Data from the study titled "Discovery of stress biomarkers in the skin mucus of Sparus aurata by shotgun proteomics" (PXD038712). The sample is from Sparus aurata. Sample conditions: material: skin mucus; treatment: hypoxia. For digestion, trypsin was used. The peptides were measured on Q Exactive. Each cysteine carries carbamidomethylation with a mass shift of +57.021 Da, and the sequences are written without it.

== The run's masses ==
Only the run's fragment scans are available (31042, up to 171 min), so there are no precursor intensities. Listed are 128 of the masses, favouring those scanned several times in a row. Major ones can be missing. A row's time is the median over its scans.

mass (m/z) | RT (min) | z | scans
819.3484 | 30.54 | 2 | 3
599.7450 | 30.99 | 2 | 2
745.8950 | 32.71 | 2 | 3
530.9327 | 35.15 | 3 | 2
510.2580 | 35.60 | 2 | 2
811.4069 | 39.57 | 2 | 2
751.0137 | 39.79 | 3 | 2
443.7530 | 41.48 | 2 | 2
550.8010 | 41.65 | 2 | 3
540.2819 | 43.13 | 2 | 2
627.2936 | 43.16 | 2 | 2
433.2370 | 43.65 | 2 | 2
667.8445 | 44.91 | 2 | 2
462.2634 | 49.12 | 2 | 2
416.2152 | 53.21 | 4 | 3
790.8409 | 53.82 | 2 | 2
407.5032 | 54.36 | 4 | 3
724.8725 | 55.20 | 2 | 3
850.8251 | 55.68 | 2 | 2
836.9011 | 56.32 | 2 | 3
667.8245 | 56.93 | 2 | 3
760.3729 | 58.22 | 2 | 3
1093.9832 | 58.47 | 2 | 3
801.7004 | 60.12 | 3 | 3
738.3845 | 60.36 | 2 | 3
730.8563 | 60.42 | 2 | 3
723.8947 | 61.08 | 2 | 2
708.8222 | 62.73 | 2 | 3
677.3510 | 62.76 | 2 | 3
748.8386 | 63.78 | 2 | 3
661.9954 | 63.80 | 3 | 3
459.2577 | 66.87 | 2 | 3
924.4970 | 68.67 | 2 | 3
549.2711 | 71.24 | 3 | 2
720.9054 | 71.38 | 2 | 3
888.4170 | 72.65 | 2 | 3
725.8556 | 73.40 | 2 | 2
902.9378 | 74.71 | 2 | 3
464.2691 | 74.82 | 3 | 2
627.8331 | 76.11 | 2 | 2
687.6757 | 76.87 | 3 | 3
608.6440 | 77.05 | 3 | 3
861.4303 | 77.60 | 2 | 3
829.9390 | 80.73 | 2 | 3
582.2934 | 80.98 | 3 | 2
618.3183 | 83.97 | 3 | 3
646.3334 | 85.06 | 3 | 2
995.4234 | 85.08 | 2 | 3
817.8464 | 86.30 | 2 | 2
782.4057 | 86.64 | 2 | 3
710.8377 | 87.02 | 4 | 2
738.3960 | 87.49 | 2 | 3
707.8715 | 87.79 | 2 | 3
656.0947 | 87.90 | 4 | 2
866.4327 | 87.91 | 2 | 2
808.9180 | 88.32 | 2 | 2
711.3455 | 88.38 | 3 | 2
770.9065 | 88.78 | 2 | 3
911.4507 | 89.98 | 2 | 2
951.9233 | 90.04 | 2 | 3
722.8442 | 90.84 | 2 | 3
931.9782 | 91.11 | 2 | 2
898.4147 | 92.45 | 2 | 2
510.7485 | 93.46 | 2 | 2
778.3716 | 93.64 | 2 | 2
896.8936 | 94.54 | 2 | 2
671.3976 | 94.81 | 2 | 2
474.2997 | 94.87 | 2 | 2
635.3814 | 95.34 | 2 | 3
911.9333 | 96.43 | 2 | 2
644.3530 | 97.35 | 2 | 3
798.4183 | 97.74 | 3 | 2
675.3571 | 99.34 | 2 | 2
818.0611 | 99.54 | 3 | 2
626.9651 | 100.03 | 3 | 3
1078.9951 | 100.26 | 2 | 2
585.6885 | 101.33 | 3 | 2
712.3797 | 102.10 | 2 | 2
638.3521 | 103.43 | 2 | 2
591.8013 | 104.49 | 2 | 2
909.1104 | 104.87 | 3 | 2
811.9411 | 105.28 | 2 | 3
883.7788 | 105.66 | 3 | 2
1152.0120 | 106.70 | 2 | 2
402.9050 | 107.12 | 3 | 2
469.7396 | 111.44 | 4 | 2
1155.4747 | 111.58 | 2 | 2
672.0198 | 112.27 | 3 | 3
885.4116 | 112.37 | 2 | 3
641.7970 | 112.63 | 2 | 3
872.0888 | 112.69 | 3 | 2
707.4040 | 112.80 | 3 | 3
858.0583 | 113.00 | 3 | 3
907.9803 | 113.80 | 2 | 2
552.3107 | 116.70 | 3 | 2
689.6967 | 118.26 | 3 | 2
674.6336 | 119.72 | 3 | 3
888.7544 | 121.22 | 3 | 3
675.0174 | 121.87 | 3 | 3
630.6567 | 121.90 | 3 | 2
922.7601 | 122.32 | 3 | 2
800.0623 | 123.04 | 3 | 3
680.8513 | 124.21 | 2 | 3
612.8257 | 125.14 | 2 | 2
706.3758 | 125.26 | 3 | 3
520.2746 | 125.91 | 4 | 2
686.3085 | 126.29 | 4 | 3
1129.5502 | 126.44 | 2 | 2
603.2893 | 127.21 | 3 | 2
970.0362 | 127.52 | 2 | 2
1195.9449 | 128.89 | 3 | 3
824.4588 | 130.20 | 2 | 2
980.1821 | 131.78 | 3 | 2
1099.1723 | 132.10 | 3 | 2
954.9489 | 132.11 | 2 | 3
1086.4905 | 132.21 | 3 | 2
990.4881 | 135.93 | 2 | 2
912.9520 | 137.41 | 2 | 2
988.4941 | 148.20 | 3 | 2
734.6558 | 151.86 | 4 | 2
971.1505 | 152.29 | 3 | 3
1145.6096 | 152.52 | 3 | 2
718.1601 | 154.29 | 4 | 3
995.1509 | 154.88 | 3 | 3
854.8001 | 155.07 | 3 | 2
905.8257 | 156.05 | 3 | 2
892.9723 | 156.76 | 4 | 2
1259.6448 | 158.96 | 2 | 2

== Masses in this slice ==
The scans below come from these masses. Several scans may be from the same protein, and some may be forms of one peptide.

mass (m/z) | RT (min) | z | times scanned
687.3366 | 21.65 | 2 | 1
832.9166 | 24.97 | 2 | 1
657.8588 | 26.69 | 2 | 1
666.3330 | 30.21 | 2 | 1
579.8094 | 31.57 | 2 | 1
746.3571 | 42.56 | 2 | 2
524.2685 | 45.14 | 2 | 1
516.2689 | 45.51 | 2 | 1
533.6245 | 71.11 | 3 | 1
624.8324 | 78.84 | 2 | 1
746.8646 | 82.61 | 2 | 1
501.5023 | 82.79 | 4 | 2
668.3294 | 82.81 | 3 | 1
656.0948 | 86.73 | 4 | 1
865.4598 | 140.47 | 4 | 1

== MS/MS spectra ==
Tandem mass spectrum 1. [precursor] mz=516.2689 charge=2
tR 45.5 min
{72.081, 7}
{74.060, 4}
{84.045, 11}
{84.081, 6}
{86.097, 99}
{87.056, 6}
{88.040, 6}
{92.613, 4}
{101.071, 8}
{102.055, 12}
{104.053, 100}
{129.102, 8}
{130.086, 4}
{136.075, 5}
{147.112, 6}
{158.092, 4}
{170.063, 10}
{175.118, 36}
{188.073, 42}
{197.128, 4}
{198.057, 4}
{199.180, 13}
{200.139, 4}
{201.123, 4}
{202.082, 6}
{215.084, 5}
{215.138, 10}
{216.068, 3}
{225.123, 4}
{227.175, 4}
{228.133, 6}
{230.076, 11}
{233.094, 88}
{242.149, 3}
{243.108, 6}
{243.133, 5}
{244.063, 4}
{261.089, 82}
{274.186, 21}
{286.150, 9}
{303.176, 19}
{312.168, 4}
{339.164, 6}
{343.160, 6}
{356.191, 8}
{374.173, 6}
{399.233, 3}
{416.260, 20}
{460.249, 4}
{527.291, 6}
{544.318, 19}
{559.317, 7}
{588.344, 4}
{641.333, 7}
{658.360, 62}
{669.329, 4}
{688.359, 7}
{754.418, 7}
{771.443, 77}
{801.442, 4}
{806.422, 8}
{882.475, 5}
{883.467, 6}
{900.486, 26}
Best hit: MELNQLQR
Assignment confidence: 99%
Source protein: Periplakin (PPL, A0A671V0I1)
Marked peaks:
| m/z | ion |
|---|---|
| 84.045 | E-H2O immonium |
| 86.097 | L/I immonium |
| 87.056 | N immonium |
| 101.071 | Q immonium |
| 102.055 | E immonium |
| 104.053 | M immonium |
| 158.092 | y1-NH3 |
| 175.118 | y1 |
| 200.139 | LN-CO internal |
| 215.138 | EL-CO internal |
| 225.123 | EL-H2O internal |
| 228.133 | LN internal |
| 233.094 | a2 |
| 242.149 | QL internal |
| 243.108 | NQ internal |
| 243.133 | EL internal |
| 261.089 | b2 |
| 286.150 | y2-NH3 |
| 303.176 | y2 |
| 356.191 | LNQ internal |
| 374.173 | b3 |
| 399.233 | y3-NH3 |
| 416.260 | y3 |
| 527.291 | y4-NH3 |
| 544.318 | y4 |
| 641.333 | y5-NH3 |
| 658.360 | y5 |
| 754.418 | y6-NH3 |
| 771.443 | y6 |
| 882.475 | y7-H2O |
| 883.467 | y7-NH3 |
| 900.486 | y7 |

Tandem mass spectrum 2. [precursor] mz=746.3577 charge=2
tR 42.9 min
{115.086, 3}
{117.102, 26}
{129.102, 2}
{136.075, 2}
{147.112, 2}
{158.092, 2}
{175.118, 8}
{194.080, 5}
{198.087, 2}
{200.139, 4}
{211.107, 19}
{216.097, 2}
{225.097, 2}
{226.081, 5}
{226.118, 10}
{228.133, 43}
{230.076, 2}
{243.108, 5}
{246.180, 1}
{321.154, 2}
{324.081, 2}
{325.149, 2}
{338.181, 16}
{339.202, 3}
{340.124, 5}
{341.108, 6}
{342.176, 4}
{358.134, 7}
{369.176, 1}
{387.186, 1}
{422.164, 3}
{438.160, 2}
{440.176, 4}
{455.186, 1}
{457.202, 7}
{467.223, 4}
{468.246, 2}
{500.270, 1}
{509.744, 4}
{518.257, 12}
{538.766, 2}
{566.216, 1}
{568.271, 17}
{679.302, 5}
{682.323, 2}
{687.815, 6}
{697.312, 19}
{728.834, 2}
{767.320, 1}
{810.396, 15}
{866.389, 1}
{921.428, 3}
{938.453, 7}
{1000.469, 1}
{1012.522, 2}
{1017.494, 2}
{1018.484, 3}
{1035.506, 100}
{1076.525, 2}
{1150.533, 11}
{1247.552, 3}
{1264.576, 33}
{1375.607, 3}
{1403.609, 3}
Best hit: VQNDPQLETEYR
Assignment confidence: 99%
Source protein: Periplakin (PPL, A0A671V0I1)
Marked peaks:
| m/z | ion |
|---|---|
| 136.075 | Y immonium |
| 158.092 | y1-NH3 |
| 175.118 | y1 |
| 200.139 | a2 |
| 211.107 | b2-NH3 |
| 226.118 | PQ internal |
| 228.133 | b2 |
| 230.076 | ND internal |
| 243.108 | QN internal |
| 321.154 | y2-NH3 |
| 325.149 | b3-NH3 |
| 338.181 | y2 |
| 339.202 | PQL internal |
| 342.176 | b3 |
| 358.134 | QND internal |
| 440.176 | b4-NH3 |
| 455.186 | QNDP internal |
| 457.202 | b4 |
| 467.223 | y3 |
| 468.246 | PQLE internal |
| 509.744 | y8-NH3++ |
| 518.257 | y8++ |
| 568.271 | y4 |
| 679.302 | y5-H2O |
| 687.815 | y11-H2O++ |
| 697.312 | y5 |
| 810.396 | y6 |
| 921.428 | y7-NH3 |
| 938.453 | y7 |
| 1017.494 | y8-H2O |
| 1018.484 | y8-NH3 |
| 1035.506 | y8 |
| 1150.533 | y9 |
| 1247.552 | y10-NH3 |
| 1264.576 | y10 |
| 1375.607 | y11-NH3 |

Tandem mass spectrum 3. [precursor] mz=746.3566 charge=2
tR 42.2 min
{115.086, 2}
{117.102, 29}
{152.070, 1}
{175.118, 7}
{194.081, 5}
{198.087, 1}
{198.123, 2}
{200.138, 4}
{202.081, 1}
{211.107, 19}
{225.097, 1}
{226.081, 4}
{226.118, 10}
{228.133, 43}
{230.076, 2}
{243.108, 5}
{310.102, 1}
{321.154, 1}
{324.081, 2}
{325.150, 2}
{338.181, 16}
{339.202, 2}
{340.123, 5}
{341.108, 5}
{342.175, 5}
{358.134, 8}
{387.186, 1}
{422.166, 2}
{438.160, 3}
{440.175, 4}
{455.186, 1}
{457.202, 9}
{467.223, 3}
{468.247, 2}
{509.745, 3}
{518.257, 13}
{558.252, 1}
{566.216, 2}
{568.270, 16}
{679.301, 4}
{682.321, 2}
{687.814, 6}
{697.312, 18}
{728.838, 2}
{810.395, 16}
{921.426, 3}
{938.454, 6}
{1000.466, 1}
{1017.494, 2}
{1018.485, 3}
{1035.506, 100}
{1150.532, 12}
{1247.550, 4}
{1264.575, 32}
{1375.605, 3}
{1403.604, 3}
Same precursor as scan 2. Recurring here: scan 2's y4, y5, y6, y7, y8, y8++, y9 and y10.
Best hit: VQNDPQLETEYR
Assignment confidence: 99%
Source protein: Periplakin (PPL, A0A671V0I1)
Marked peaks:
| m/z | ion |
|---|---|
| 175.118 | y1 |
| 198.123 | PQ-CO internal |
| 200.138 | a2 |
| 202.081 | ND-CO internal |
| 211.107 | b2-NH3 |
| 226.118 | PQ internal |
| 228.133 | b2 |
| 230.076 | ND internal |
| 243.108 | QN internal |
| 321.154 | y2-NH3 |
| 325.150 | b3-NH3 |
| 338.181 | y2 |
| 339.202 | PQL internal |
| 342.175 | b3 |
| 358.134 | QND internal |
| 440.175 | b4-NH3 |
| 455.186 | QNDP internal |
| 457.202 | b4 |
| 467.223 | y3 |
| 468.247 | PQLE internal |
| 509.745 | y8-NH3++ |
| 518.257 | y8++ |
| 568.270 | y4 |
| 679.301 | y5-H2O |
| 687.814 | y11-H2O++ |
| 697.312 | y5 |
| 810.395 | y6 |
| 921.426 | y7-NH3 |
| 938.454 | y7 |
| 1017.494 | y8-H2O |
| 1018.485 | y8-NH3 |
| 1035.506 | y8 |
| 1150.532 | y9 |
| 1247.550 | y10-NH3 |
| 1264.575 | y10 |
| 1375.605 | y11-NH3 |

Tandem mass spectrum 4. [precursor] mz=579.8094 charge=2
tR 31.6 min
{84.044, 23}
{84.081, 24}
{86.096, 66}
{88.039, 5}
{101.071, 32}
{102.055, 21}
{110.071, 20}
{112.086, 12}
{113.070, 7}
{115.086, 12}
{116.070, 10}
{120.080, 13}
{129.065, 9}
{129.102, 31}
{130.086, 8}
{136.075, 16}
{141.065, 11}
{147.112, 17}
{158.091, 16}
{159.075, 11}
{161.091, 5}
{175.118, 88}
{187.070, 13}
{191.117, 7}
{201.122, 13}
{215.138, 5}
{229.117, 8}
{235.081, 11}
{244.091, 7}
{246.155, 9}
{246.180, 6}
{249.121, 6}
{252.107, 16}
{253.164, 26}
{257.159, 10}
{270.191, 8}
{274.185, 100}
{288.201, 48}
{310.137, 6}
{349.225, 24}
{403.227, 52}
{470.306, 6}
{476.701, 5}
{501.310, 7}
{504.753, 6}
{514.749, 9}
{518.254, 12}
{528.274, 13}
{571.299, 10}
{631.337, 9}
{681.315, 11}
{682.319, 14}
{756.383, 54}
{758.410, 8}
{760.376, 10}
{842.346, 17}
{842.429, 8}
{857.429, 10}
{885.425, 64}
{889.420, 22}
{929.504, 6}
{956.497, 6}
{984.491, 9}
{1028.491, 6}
Best hit: LREELDEVR
Assignment confidence: 99%
Source protein: Periplakin (PPL, A0A671V0I1)
Marked peaks:
| m/z | ion |
|---|---|
| 84.044 | E-H2O immonium |
| 86.096 | L/I immonium |
| 88.039 | D immonium |
| 102.055 | E immonium |
| 112.086 | R-NH3 immonium |
| 158.091 | y1-NH3 |
| 175.118 | y1 |
| 201.122 | LD-CO internal |
| 229.117 | LD internal |
| 253.164 | b2-NH3 |
| 257.159 | y2-NH3 |
| 270.191 | b2 |
| 274.185 | y2 |
| 403.227 | y3 |
| 514.749 | y8-NH3++ |
| 518.254 | y4 |
| 528.274 | b4 |
| 631.337 | y5 |
| 756.383 | b6 |
| 760.376 | y6 |
| 857.429 | a7 |
| 885.425 | b7 |
| 889.420 | y7 |
| 956.497 | a8 |
| 984.491 | b8 |
| 1028.491 | y8-NH3 |

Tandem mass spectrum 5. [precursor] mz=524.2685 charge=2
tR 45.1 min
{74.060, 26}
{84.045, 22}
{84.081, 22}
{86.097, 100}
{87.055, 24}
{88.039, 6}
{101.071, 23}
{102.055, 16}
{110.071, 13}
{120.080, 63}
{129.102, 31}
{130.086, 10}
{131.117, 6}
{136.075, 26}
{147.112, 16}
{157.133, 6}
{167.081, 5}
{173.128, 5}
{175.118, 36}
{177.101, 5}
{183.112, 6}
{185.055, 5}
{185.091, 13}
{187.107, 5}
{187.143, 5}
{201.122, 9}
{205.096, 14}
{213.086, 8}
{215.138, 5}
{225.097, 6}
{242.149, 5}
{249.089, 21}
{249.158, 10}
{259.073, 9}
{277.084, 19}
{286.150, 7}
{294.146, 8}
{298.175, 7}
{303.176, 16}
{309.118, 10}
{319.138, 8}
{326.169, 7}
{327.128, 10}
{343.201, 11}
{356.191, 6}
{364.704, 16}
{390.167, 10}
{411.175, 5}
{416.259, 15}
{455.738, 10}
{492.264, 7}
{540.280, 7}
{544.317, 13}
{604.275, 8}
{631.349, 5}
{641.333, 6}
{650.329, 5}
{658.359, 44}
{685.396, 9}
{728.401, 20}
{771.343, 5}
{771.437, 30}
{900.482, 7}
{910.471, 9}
Against scan 1, this peptide measures about 16.00 Da heavier. Recurring here: that scan's y1, y2, y3, y4, y5, y6 and y7. Shifted by that mass: that scan's b2 to 277.084, b3 to 390.167.
Best hit: M[+15.9949]ELNQLQR
Assignment confidence: 99%
Source protein: Periplakin (PPL, A0A671V0I1)
Marked peaks:
| m/z | ion |
|---|---|
| 84.045 | E-H2O immonium |
| 86.097 | L/I immonium |
| 87.055 | N immonium |
| 101.071 | Q immonium |
| 102.055 | E immonium |
| 175.118 | y1 |
| 213.086 | b2-CH4SO |
| 249.089 | a2 |
| 259.073 | b2-H2O |
| 277.084 | b2 |
| 286.150 | y2-NH3 |
| 303.176 | y2 |
| 326.169 | b3-CH4SO |
| 356.191 | LNQ internal |
| 390.167 | b3 |
| 416.259 | y3 |
| 492.264 | precursor-CH4SO++ |
| 544.317 | y4 |
| 641.333 | y5-NH3 |
| 658.359 | y5 |
| 771.437 | y6 |
| 900.482 | y7 |

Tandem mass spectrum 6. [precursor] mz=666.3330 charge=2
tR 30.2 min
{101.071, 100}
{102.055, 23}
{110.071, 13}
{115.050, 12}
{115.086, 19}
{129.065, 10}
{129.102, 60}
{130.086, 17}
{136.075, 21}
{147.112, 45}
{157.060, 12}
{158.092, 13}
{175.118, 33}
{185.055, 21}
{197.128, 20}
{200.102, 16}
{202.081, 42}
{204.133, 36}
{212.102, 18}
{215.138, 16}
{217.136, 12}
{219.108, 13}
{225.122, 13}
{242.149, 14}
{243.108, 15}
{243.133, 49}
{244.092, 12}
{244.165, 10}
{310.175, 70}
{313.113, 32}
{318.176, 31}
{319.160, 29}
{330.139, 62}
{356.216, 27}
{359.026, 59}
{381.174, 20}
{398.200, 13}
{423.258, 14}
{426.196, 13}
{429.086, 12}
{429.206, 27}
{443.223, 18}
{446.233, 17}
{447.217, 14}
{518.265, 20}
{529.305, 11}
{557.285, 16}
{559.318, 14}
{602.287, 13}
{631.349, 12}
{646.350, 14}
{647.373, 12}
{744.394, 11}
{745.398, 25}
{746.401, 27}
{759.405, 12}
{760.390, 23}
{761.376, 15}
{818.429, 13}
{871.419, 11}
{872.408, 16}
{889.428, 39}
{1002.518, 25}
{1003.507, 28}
Best hit: SNQLENSIQNGK
Assignment confidence: 99%
Source protein: Periplakin (PPL, A0A671V0I1)
Marked peaks:
| m/z | ion |
|---|---|
| 101.071 | Q immonium |
| 102.055 | E immonium |
| 129.102 | y1-H2O |
| 130.086 | y1-NH3 |
| 147.112 | y1 |
| 185.055 | b2-NH3 |
| 202.081 | b2 |
| 204.133 | y2 |
| 313.113 | b3-NH3 |
| 318.176 | y3 |
| 330.139 | b3 |
| 426.196 | b4-NH3 |
| 429.206 | y4-NH3 |
| 443.223 | b4 |
| 446.233 | y4 |
| 559.318 | y5 |
| 646.350 | y6 |
| 760.390 | y7 |
| 871.419 | y8-H2O |
| 872.408 | y8-NH3 |
| 889.428 | y8 |
| 1002.518 | y9 |

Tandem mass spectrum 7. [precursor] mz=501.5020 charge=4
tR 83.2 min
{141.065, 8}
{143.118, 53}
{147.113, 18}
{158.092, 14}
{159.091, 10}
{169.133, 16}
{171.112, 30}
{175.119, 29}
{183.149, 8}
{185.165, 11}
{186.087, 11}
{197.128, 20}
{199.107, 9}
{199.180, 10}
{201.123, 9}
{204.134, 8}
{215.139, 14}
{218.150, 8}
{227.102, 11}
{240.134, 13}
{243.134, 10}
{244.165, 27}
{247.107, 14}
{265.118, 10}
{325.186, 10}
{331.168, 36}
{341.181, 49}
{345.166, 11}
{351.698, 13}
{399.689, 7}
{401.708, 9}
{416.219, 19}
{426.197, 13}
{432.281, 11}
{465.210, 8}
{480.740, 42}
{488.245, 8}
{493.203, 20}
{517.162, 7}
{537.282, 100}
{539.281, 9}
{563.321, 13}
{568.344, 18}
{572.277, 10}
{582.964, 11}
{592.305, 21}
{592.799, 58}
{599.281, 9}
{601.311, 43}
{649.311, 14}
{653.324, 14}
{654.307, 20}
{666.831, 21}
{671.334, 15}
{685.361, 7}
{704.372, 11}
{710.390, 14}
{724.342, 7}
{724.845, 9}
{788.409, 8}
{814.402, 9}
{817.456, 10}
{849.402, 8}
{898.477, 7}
Best hit: QKADLDMQLEELERER
Assignment confidence: 99%
Source protein: Periplakin (PPL, A0A671V0I1)
Marked peaks:
| m/z | ion |
|---|---|
| 158.092 | y1-NH3 |
| 175.119 | y1 |
| 215.139 | LE-CO internal |
| 240.134 | b2-NH3 |
| 243.134 | LE internal |
| 351.698 | y5++ |
| 416.219 | y6++ |
| 426.197 | b4-NH3 |
| 480.740 | y7++ |
| 537.282 | y8++ |
| 539.281 | b5-NH3 |
| 572.277 | y4-NH3 |
| 592.305 | y9-H2O++ |
| 592.799 | y9-NH3++ |
| 601.311 | y9++ |
| 653.324 | b6-H2O |
| 654.307 | b6-NH3 |
| 666.831 | y10++ |
| 671.334 | b6 |
| 685.361 | y5-NH3 |
| 724.342 | y11++ |
| 724.845 | y11++ isotope |
| 814.402 | y6-NH3 |

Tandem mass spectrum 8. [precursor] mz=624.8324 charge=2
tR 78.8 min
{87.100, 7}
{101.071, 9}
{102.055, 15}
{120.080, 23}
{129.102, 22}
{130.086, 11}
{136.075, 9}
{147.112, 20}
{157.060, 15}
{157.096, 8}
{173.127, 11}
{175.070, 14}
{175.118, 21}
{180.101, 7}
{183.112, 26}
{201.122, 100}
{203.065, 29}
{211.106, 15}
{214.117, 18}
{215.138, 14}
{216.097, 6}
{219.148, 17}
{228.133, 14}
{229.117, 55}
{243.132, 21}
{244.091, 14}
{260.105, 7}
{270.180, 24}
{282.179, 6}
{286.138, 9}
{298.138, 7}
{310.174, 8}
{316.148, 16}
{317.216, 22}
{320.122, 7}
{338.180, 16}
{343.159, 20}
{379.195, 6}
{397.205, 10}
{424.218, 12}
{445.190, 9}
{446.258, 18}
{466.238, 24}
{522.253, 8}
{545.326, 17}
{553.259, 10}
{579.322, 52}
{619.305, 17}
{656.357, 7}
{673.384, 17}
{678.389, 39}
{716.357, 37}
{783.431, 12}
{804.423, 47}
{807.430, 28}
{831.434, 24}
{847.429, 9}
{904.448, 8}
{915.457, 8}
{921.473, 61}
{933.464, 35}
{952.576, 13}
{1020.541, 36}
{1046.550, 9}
Best hit: EVVNEVLQYR
Assignment confidence: 99%
Source protein: Periplakin (PPL, A0A671V0I1)
Marked peaks:
| m/z | ion |
|---|---|
| 101.071 | Q immonium |
| 102.055 | a1 |
| 136.075 | Y immonium |
| 175.118 | y1 |
| 201.122 | a2 |
| 211.106 | b2-H2O |
| 214.117 | VN internal |
| 216.097 | NE-CO internal |
| 229.117 | b2 |
| 244.091 | NE internal |
| 310.174 | b3-H2O |
| 338.180 | y2 |
| 343.159 | VNE internal |
| 424.218 | b4-H2O |
| 466.238 | y3 |
| 553.259 | b5-H2O |
| 579.322 | y4 |
| 678.389 | y5 |
| 807.430 | y6 |
| 904.448 | y7-NH3 |
| 921.473 | y7 |
| 1020.541 | y8 |
Probable second peptide in the scan: SDLEMQVEGLK (2+, m/z 624.81): y1 147.112, b2 203.065, b3 316.148, y3 317.216, b4 445.190, y4 446.258, y5 545.326, y6 673.384, y7 804.423, y8 933.464, y9 1046.550

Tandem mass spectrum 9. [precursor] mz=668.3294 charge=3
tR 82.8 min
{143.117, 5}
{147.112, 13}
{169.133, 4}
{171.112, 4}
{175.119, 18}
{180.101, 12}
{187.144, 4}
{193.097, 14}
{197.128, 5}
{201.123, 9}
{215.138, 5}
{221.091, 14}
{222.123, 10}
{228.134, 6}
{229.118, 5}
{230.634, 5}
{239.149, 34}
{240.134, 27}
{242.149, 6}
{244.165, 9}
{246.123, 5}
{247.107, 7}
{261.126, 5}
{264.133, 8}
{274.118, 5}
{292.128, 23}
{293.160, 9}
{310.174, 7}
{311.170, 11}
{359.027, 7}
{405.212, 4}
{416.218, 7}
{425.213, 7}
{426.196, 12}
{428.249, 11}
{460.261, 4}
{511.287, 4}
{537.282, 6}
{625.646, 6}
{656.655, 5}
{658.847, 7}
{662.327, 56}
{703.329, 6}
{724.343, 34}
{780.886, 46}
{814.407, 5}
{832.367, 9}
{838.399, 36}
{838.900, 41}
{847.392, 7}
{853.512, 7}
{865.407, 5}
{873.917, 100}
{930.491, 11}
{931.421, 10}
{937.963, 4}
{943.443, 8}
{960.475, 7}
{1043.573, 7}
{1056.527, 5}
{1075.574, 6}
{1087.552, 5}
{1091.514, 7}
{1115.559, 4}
Same neutral mass as scan 7, at another charge and at about the same time. Shared peaks include that scan's y1, y6++, y8++ and y11++.
Best hit: QKADLDMQLEELERER
Assignment confidence: 90%
Source protein: Periplakin (PPL, A0A671V0I1)
Marked peaks:
| m/z | ion |
|---|---|
| 175.119 | y1 |
| 201.123 | DL-CO internal |
| 222.123 | y3-NH3++ |
| 229.118 | DL internal |
| 230.634 | y3++ |
| 239.149 | b2-H2O |
| 240.134 | b2-NH3 |
| 242.149 | QL internal |
| 311.170 | b3-NH3 |
| 416.218 | y6++ |
| 425.213 | b4-H2O |
| 426.196 | b4-NH3 |
| 428.249 | KADL internal |
| 460.261 | y3 |
| 537.282 | y8++ |
| 625.646 | y15+++ |
| 662.327 | precursor-H2O+++ |
| 724.343 | y11++ |
| 780.886 | y12++ |
| 814.407 | y6-NH3 |
| 838.399 | y13++ |
| 838.900 | y13++ isotope |
| 865.407 | y14-NH3++ |
| 873.917 | y14++ |
| 937.963 | y15++ |
| 943.443 | y7-NH3 |
| 960.475 | y7 |
| 1056.527 | y8-NH3 |

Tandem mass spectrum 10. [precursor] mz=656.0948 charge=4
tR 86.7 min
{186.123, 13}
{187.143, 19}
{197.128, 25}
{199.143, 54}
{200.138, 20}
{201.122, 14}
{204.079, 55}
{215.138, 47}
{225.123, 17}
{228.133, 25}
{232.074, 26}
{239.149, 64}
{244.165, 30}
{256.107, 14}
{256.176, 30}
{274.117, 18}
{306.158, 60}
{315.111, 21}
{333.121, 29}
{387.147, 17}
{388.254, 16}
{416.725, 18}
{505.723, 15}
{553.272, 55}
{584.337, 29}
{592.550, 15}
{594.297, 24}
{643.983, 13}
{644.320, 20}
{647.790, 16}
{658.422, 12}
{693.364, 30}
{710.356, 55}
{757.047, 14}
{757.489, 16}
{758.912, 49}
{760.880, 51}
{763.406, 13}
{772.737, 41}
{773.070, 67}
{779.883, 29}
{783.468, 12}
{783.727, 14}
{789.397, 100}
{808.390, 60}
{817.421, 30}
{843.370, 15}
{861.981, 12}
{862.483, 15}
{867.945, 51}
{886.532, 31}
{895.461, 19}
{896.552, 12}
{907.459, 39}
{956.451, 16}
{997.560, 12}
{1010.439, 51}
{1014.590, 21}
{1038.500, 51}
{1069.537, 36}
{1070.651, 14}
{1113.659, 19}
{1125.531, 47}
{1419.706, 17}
Best hit: VRPPLEQSRPLQDSADRLQEMR
Assignment confidence: 90%
Source protein: Periplakin (PPL, A0A671V0I1)
Marked peaks:
| m/z | ion |
|---|---|
| 239.149 | b2-NH3 |
| 256.176 | b2 |
| 306.158 | y2 |
| 416.725 | y6++ |
| 553.272 | y9++ |
| 643.983 | y16+++ |
| 644.320 | y16+++ isotope |
| 757.047 | y19+++ |
| 758.912 | b13++ |
| 772.737 | b20+++ |
| 773.070 | b20+++ isotope |
| 779.883 | y13++ |
| 789.397 | y20+++ |
| 895.461 | b16++ |

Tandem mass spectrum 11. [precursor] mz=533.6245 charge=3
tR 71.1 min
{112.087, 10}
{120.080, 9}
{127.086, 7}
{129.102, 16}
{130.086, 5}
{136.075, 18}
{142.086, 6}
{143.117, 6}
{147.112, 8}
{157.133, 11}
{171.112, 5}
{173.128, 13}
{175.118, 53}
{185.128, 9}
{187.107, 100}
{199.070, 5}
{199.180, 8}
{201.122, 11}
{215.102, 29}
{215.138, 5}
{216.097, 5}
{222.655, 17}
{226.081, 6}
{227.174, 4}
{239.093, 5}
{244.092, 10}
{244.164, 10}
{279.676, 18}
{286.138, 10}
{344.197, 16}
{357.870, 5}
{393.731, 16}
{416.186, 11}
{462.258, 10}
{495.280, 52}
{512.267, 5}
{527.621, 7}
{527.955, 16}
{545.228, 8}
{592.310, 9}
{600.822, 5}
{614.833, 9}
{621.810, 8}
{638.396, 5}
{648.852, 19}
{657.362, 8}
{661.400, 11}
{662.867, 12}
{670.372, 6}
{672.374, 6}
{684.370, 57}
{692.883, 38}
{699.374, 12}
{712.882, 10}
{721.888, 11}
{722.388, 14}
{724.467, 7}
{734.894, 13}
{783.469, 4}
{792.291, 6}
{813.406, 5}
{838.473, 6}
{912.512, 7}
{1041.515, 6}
Best hit: DVALEREVENLRR
Assignment confidence: 99%
Source protein: Periplakin (PPL, A0A671V0I1)
Marked peaks:
| m/z | ion |
|---|---|
| 112.087 | R-NH3 immonium |
| 143.117 | VA-CO internal |
| 157.133 | AL-CO internal |
| 171.112 | VA internal |
| 175.118 | y1 |
| 185.128 | AL internal |
| 187.107 | a2 |
| 215.102 | b2 |
| 216.097 | EN-CO internal |
| 222.655 | y3++ |
| 226.081 | EN-H2O internal |
| 244.092 | EN internal |
| 279.676 | y4++ |
| 286.138 | b3 |
| 344.197 | y5++ |
| 393.731 | y6++ |
| 462.258 | y11+++ |
| 495.280 | y12+++ |
| 527.621 | precursor-H2O+++ |
| 592.310 | y9-NH3++ |
| 600.822 | y9++ |
| 648.852 | y10-NH3++ |
| 657.362 | y10++ |
| 684.370 | b6 |
| 692.883 | y11++ |
| 813.406 | b7 |
| 1041.515 | b9 |

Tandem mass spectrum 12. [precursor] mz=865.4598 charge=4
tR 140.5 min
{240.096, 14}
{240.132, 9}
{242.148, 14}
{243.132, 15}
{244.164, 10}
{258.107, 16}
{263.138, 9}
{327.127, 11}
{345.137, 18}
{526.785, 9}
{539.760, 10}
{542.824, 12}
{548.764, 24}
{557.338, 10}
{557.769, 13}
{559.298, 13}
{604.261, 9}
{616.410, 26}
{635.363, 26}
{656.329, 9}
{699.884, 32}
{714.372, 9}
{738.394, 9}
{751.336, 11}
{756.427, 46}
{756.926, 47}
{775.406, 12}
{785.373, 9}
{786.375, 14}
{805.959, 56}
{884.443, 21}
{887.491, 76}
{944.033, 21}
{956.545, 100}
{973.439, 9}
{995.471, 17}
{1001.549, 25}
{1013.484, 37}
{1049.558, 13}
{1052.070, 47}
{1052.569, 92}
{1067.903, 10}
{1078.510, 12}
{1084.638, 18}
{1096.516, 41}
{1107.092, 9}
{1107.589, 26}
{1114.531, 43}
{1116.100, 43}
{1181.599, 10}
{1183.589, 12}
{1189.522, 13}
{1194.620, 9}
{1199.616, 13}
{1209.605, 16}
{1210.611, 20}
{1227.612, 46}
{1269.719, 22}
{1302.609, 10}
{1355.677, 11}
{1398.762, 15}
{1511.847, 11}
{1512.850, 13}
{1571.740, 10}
Best hit: EQLEREVETIQTDIYVLEGQKPQDTIVKR selected as M+1
Assignment confidence: 99%
Source protein: Periplakin (PPL, A0A671V0I1)
Marked peaks:
| m/z | ion |
|---|---|
| 240.096 | b2-H2O |
| 242.148 | QL internal |
| 243.132 | LE internal |
| 258.107 | b2 |
| 263.138 | YV internal |
| 327.127 | QTD-H2O internal |
| 345.137 | QTD internal |
| 542.824 | y9++ |
| 548.764 | b9-H2O++ |
| 557.769 | b9++ |
| 616.410 | y5 |
| 635.363 | y11++ |
| 656.329 | b5 |
| 699.884 | y12++ |
| 756.427 | y13++ |
| 756.926 | y13++ isotope |
| 785.373 | b6 |
| 786.375 | b13++ |
| 805.959 | y14++ |
| 884.443 | b7 |
| 887.491 | y15++ |
| 944.033 | y16++ |
| 956.545 | y8 |
| 995.471 | b8-H2O |
| 1001.549 | y17++ |
| 1013.484 | b8 |
| 1052.070 | y18++ |
| 1052.569 | y18++ isotope |
| 1084.638 | y9 |
| 1096.516 | b9-H2O |
| 1107.092 | y19-H2O++ |
| 1107.589 | y19-NH3++ |
| 1114.531 | b9 |
| 1116.100 | y19++ |
| 1199.616 | a10 |
| 1209.605 | b10-H2O |
| 1210.611 | b10-H2O isotope |
| 1227.612 | b10 |
| 1269.719 | y11 |
| 1355.677 | b11 |
| 1398.762 | y12 |
| 1511.847 | y13 |
| 1512.850 | y13 isotope |
| 1571.740 | b13 |

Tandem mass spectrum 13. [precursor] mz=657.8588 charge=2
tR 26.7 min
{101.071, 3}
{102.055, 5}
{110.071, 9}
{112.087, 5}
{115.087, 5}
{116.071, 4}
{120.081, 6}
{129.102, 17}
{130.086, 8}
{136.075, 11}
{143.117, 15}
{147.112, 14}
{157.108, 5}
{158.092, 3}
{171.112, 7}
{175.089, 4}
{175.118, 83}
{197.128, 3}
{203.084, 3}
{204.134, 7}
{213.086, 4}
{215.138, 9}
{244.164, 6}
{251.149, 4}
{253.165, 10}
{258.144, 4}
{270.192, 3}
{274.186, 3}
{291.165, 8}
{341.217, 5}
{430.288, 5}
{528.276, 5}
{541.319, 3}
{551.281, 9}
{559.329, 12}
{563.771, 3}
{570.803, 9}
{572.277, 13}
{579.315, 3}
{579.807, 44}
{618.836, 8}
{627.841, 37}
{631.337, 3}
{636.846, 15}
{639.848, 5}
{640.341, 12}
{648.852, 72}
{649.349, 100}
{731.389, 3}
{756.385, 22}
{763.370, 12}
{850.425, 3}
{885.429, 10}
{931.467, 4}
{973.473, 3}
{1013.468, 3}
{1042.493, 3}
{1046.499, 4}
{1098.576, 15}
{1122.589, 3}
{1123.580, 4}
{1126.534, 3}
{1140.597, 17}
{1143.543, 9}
Against scan 4, this peptide measures about 156.10 Da heavier. The peaks in common include that scan's b2, b4, b6, b7 and y1. Shifted by that mass: scan 4's b8 to 1140.597 (b9 here), y2 to 430.288 (y3 here), y3 to 559.329 (y4 here).
Best hit: LREELDEVRR
Assignment confidence: 99%
Source protein: Periplakin (PPL, A0A671V0I1)
Marked peaks:
| m/z | ion |
|---|---|
| 102.055 | E immonium |
| 112.087 | R-NH3 immonium |
| 157.108 | y1-H2O |
| 158.092 | y1-NH3 |
| 175.118 | y1 |
| 253.165 | b2-NH3 |
| 270.192 | b2 |
| 430.288 | y3 |
| 528.276 | b4 |
| 541.319 | y4-H2O |
| 559.329 | y4 |
| 570.803 | b9++ |
| 648.852 | precursor-H2O++ |
| 649.349 | precursor-NH3++ |
| 756.385 | b6 |
| 885.429 | b7 |
| 1122.589 | b9-H2O |
| 1123.580 | b9-NH3 |
| 1140.597 | b9 |

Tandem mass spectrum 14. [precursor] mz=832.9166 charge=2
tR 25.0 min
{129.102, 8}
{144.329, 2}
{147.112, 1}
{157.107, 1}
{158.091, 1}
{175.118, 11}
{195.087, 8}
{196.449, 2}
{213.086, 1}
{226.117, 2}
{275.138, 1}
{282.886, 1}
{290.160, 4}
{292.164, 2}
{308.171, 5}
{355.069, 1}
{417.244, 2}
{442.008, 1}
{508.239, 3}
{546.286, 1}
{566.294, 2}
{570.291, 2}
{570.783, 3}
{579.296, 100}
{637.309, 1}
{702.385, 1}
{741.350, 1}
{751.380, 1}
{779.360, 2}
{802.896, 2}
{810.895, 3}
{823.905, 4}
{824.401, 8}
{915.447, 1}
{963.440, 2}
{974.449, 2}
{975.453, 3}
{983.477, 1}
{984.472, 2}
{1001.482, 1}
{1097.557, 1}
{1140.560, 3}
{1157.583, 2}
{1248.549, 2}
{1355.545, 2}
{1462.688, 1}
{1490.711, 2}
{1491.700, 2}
Best hit: YKTDPQTERELER
Assignment confidence: 99%
Source protein: Periplakin (PPL, A0A671V0I1)
Marked peaks:
| m/z | ion |
|---|---|
| 157.107 | y1-H2O |
| 158.091 | y1-NH3 |
| 175.118 | y1 |
| 213.086 | DP internal |
| 226.117 | PQ internal |
| 275.138 | b2-NH3 |
| 292.164 | b2 |
| 417.244 | y3 |
| 508.239 | b4 |
| 546.286 | y4 |
| 570.291 | y9-H2O++ |
| 570.783 | y9-NH3++ |
| 579.296 | y9++ |
| 702.385 | y5 |
| 741.350 | PQTERE internal |
| 751.380 | y12++ |
| 823.905 | precursor-H2O++ |
| 824.401 | precursor-NH3++ |
| 915.447 | y7-NH3 |
| 963.440 | b8 |
| 1140.560 | y9-NH3 |
| 1157.583 | y9 |
| 1490.711 | b12 |

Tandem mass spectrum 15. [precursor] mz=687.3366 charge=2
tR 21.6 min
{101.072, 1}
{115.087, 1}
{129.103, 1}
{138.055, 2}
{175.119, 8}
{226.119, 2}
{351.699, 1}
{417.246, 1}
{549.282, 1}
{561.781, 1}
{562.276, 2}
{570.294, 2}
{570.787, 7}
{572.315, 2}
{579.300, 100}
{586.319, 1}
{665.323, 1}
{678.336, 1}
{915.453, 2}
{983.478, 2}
Against scan 14, the neutral mass is about 291.16 Da lighter. Shared peaks include that scan's y1, y3 and y9++.
Best hit: TDPQTERELER
Assignment confidence: 90%
Source protein: Periplakin (PPL, A0A671V0I1)
Marked peaks:
| m/z | ion |
|---|---|
| 101.072 | Q immonium |
| 175.119 | y1 |
| 226.119 | PQ internal |
| 351.699 | y5++ |
| 417.246 | y3 |
| 570.294 | y9-H2O++ |
| 570.787 | y9-NH3++ |
| 579.300 | y9++ |
| 678.336 | precursor-H2O++ |
| 915.453 | y7-NH3 |

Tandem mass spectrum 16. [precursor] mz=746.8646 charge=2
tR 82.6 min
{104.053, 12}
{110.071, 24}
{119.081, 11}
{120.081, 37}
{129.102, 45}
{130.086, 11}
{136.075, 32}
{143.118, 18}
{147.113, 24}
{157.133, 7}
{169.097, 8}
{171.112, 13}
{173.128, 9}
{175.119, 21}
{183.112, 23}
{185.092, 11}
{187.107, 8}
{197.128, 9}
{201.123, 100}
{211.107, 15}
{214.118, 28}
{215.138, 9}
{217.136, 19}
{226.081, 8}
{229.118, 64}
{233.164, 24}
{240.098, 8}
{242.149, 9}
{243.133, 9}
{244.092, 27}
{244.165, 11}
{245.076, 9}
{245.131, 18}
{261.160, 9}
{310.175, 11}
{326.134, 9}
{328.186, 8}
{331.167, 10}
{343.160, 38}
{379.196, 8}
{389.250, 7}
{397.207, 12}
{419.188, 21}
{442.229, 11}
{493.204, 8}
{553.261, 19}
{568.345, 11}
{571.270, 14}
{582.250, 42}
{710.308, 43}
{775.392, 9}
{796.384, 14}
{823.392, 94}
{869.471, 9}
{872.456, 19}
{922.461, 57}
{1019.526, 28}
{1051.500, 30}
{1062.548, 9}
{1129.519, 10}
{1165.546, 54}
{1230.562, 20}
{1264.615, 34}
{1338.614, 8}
Relative to scan 8, this peptide measures about 244.06 Da heavier. The peaks in common include scan 8's b2. Moved by the same mass: that scan's y1 to 419.188 (y3 here), y2 to 582.250 (y4 here), y3 to 710.308 (y5 here), y4 to 823.392 (y6 here), y5 to 922.461 (y7 here).
Best hit: EVVNEVLQYRED
Assignment confidence: 99%
Source protein: Periplakin (PPL, A0A671V0I1)
Marked peaks:
| m/z | ion |
|---|---|
| 136.075 | Y immonium |
| 201.123 | a2 |
| 211.107 | b2-H2O |
| 214.118 | VN internal |
| 226.081 | NE-H2O internal |
| 229.118 | b2 |
| 242.149 | LQ internal |
| 244.092 | NE internal |
| 245.076 | y2-H2O |
| 310.175 | b3-H2O |
| 328.186 | b3 |
| 343.160 | VNE internal |
| 419.188 | y3 |
| 442.229 | b4 |
| 553.261 | b5-H2O |
| 571.270 | b5 |
| 582.250 | y4 |
| 710.308 | y5 |
| 823.392 | y6 |
| 922.461 | y7 |
| 1051.500 | y8 |
| 1165.546 | y9 |
| 1264.615 | y10 |

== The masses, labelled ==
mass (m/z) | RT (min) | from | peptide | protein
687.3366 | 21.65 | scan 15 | TDPQTERELER | PPL
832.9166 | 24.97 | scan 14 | YKTDPQTERELER | PPL
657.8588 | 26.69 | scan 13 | LREELDEVRR | PPL
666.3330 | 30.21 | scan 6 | SNQLENSIQNGK | PPL
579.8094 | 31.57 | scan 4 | LREELDEVR | PPL
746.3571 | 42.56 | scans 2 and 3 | VQNDPQLETEYR | PPL
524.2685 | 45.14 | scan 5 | M[+15.9949]ELNQLQR | PPL
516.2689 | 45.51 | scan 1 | MELNQLQR | PPL
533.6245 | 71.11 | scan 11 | DVALEREVENLRR | PPL
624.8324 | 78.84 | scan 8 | EVVNEVLQYR | PPL
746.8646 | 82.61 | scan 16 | EVVNEVLQYRED | PPL
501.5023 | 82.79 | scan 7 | QKADLDMQLEELERER | PPL
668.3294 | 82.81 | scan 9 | QKADLDMQLEELERER | PPL
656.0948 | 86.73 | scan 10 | VRPPLEQSRPLQDSADRLQEMR | PPL
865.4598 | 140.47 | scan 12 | EQLEREVETIQTDIYVLEGQKPQDTIVKR selected as M+1 | PPL

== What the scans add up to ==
- Scans 1, 2, 3, 4, 5, 6, 7, 8, 9, 10, 11, 12, 13, 14, 15 and 16: 13 peptides of Periplakin (PPL, A0A671V0I1). These scans cover residues 529-550, 614-625, 908-936, 1014-1023, 1061-1072, 1124-1136, 1239-1251, 1291-1302 and 1388-1411 of its 1758 residues.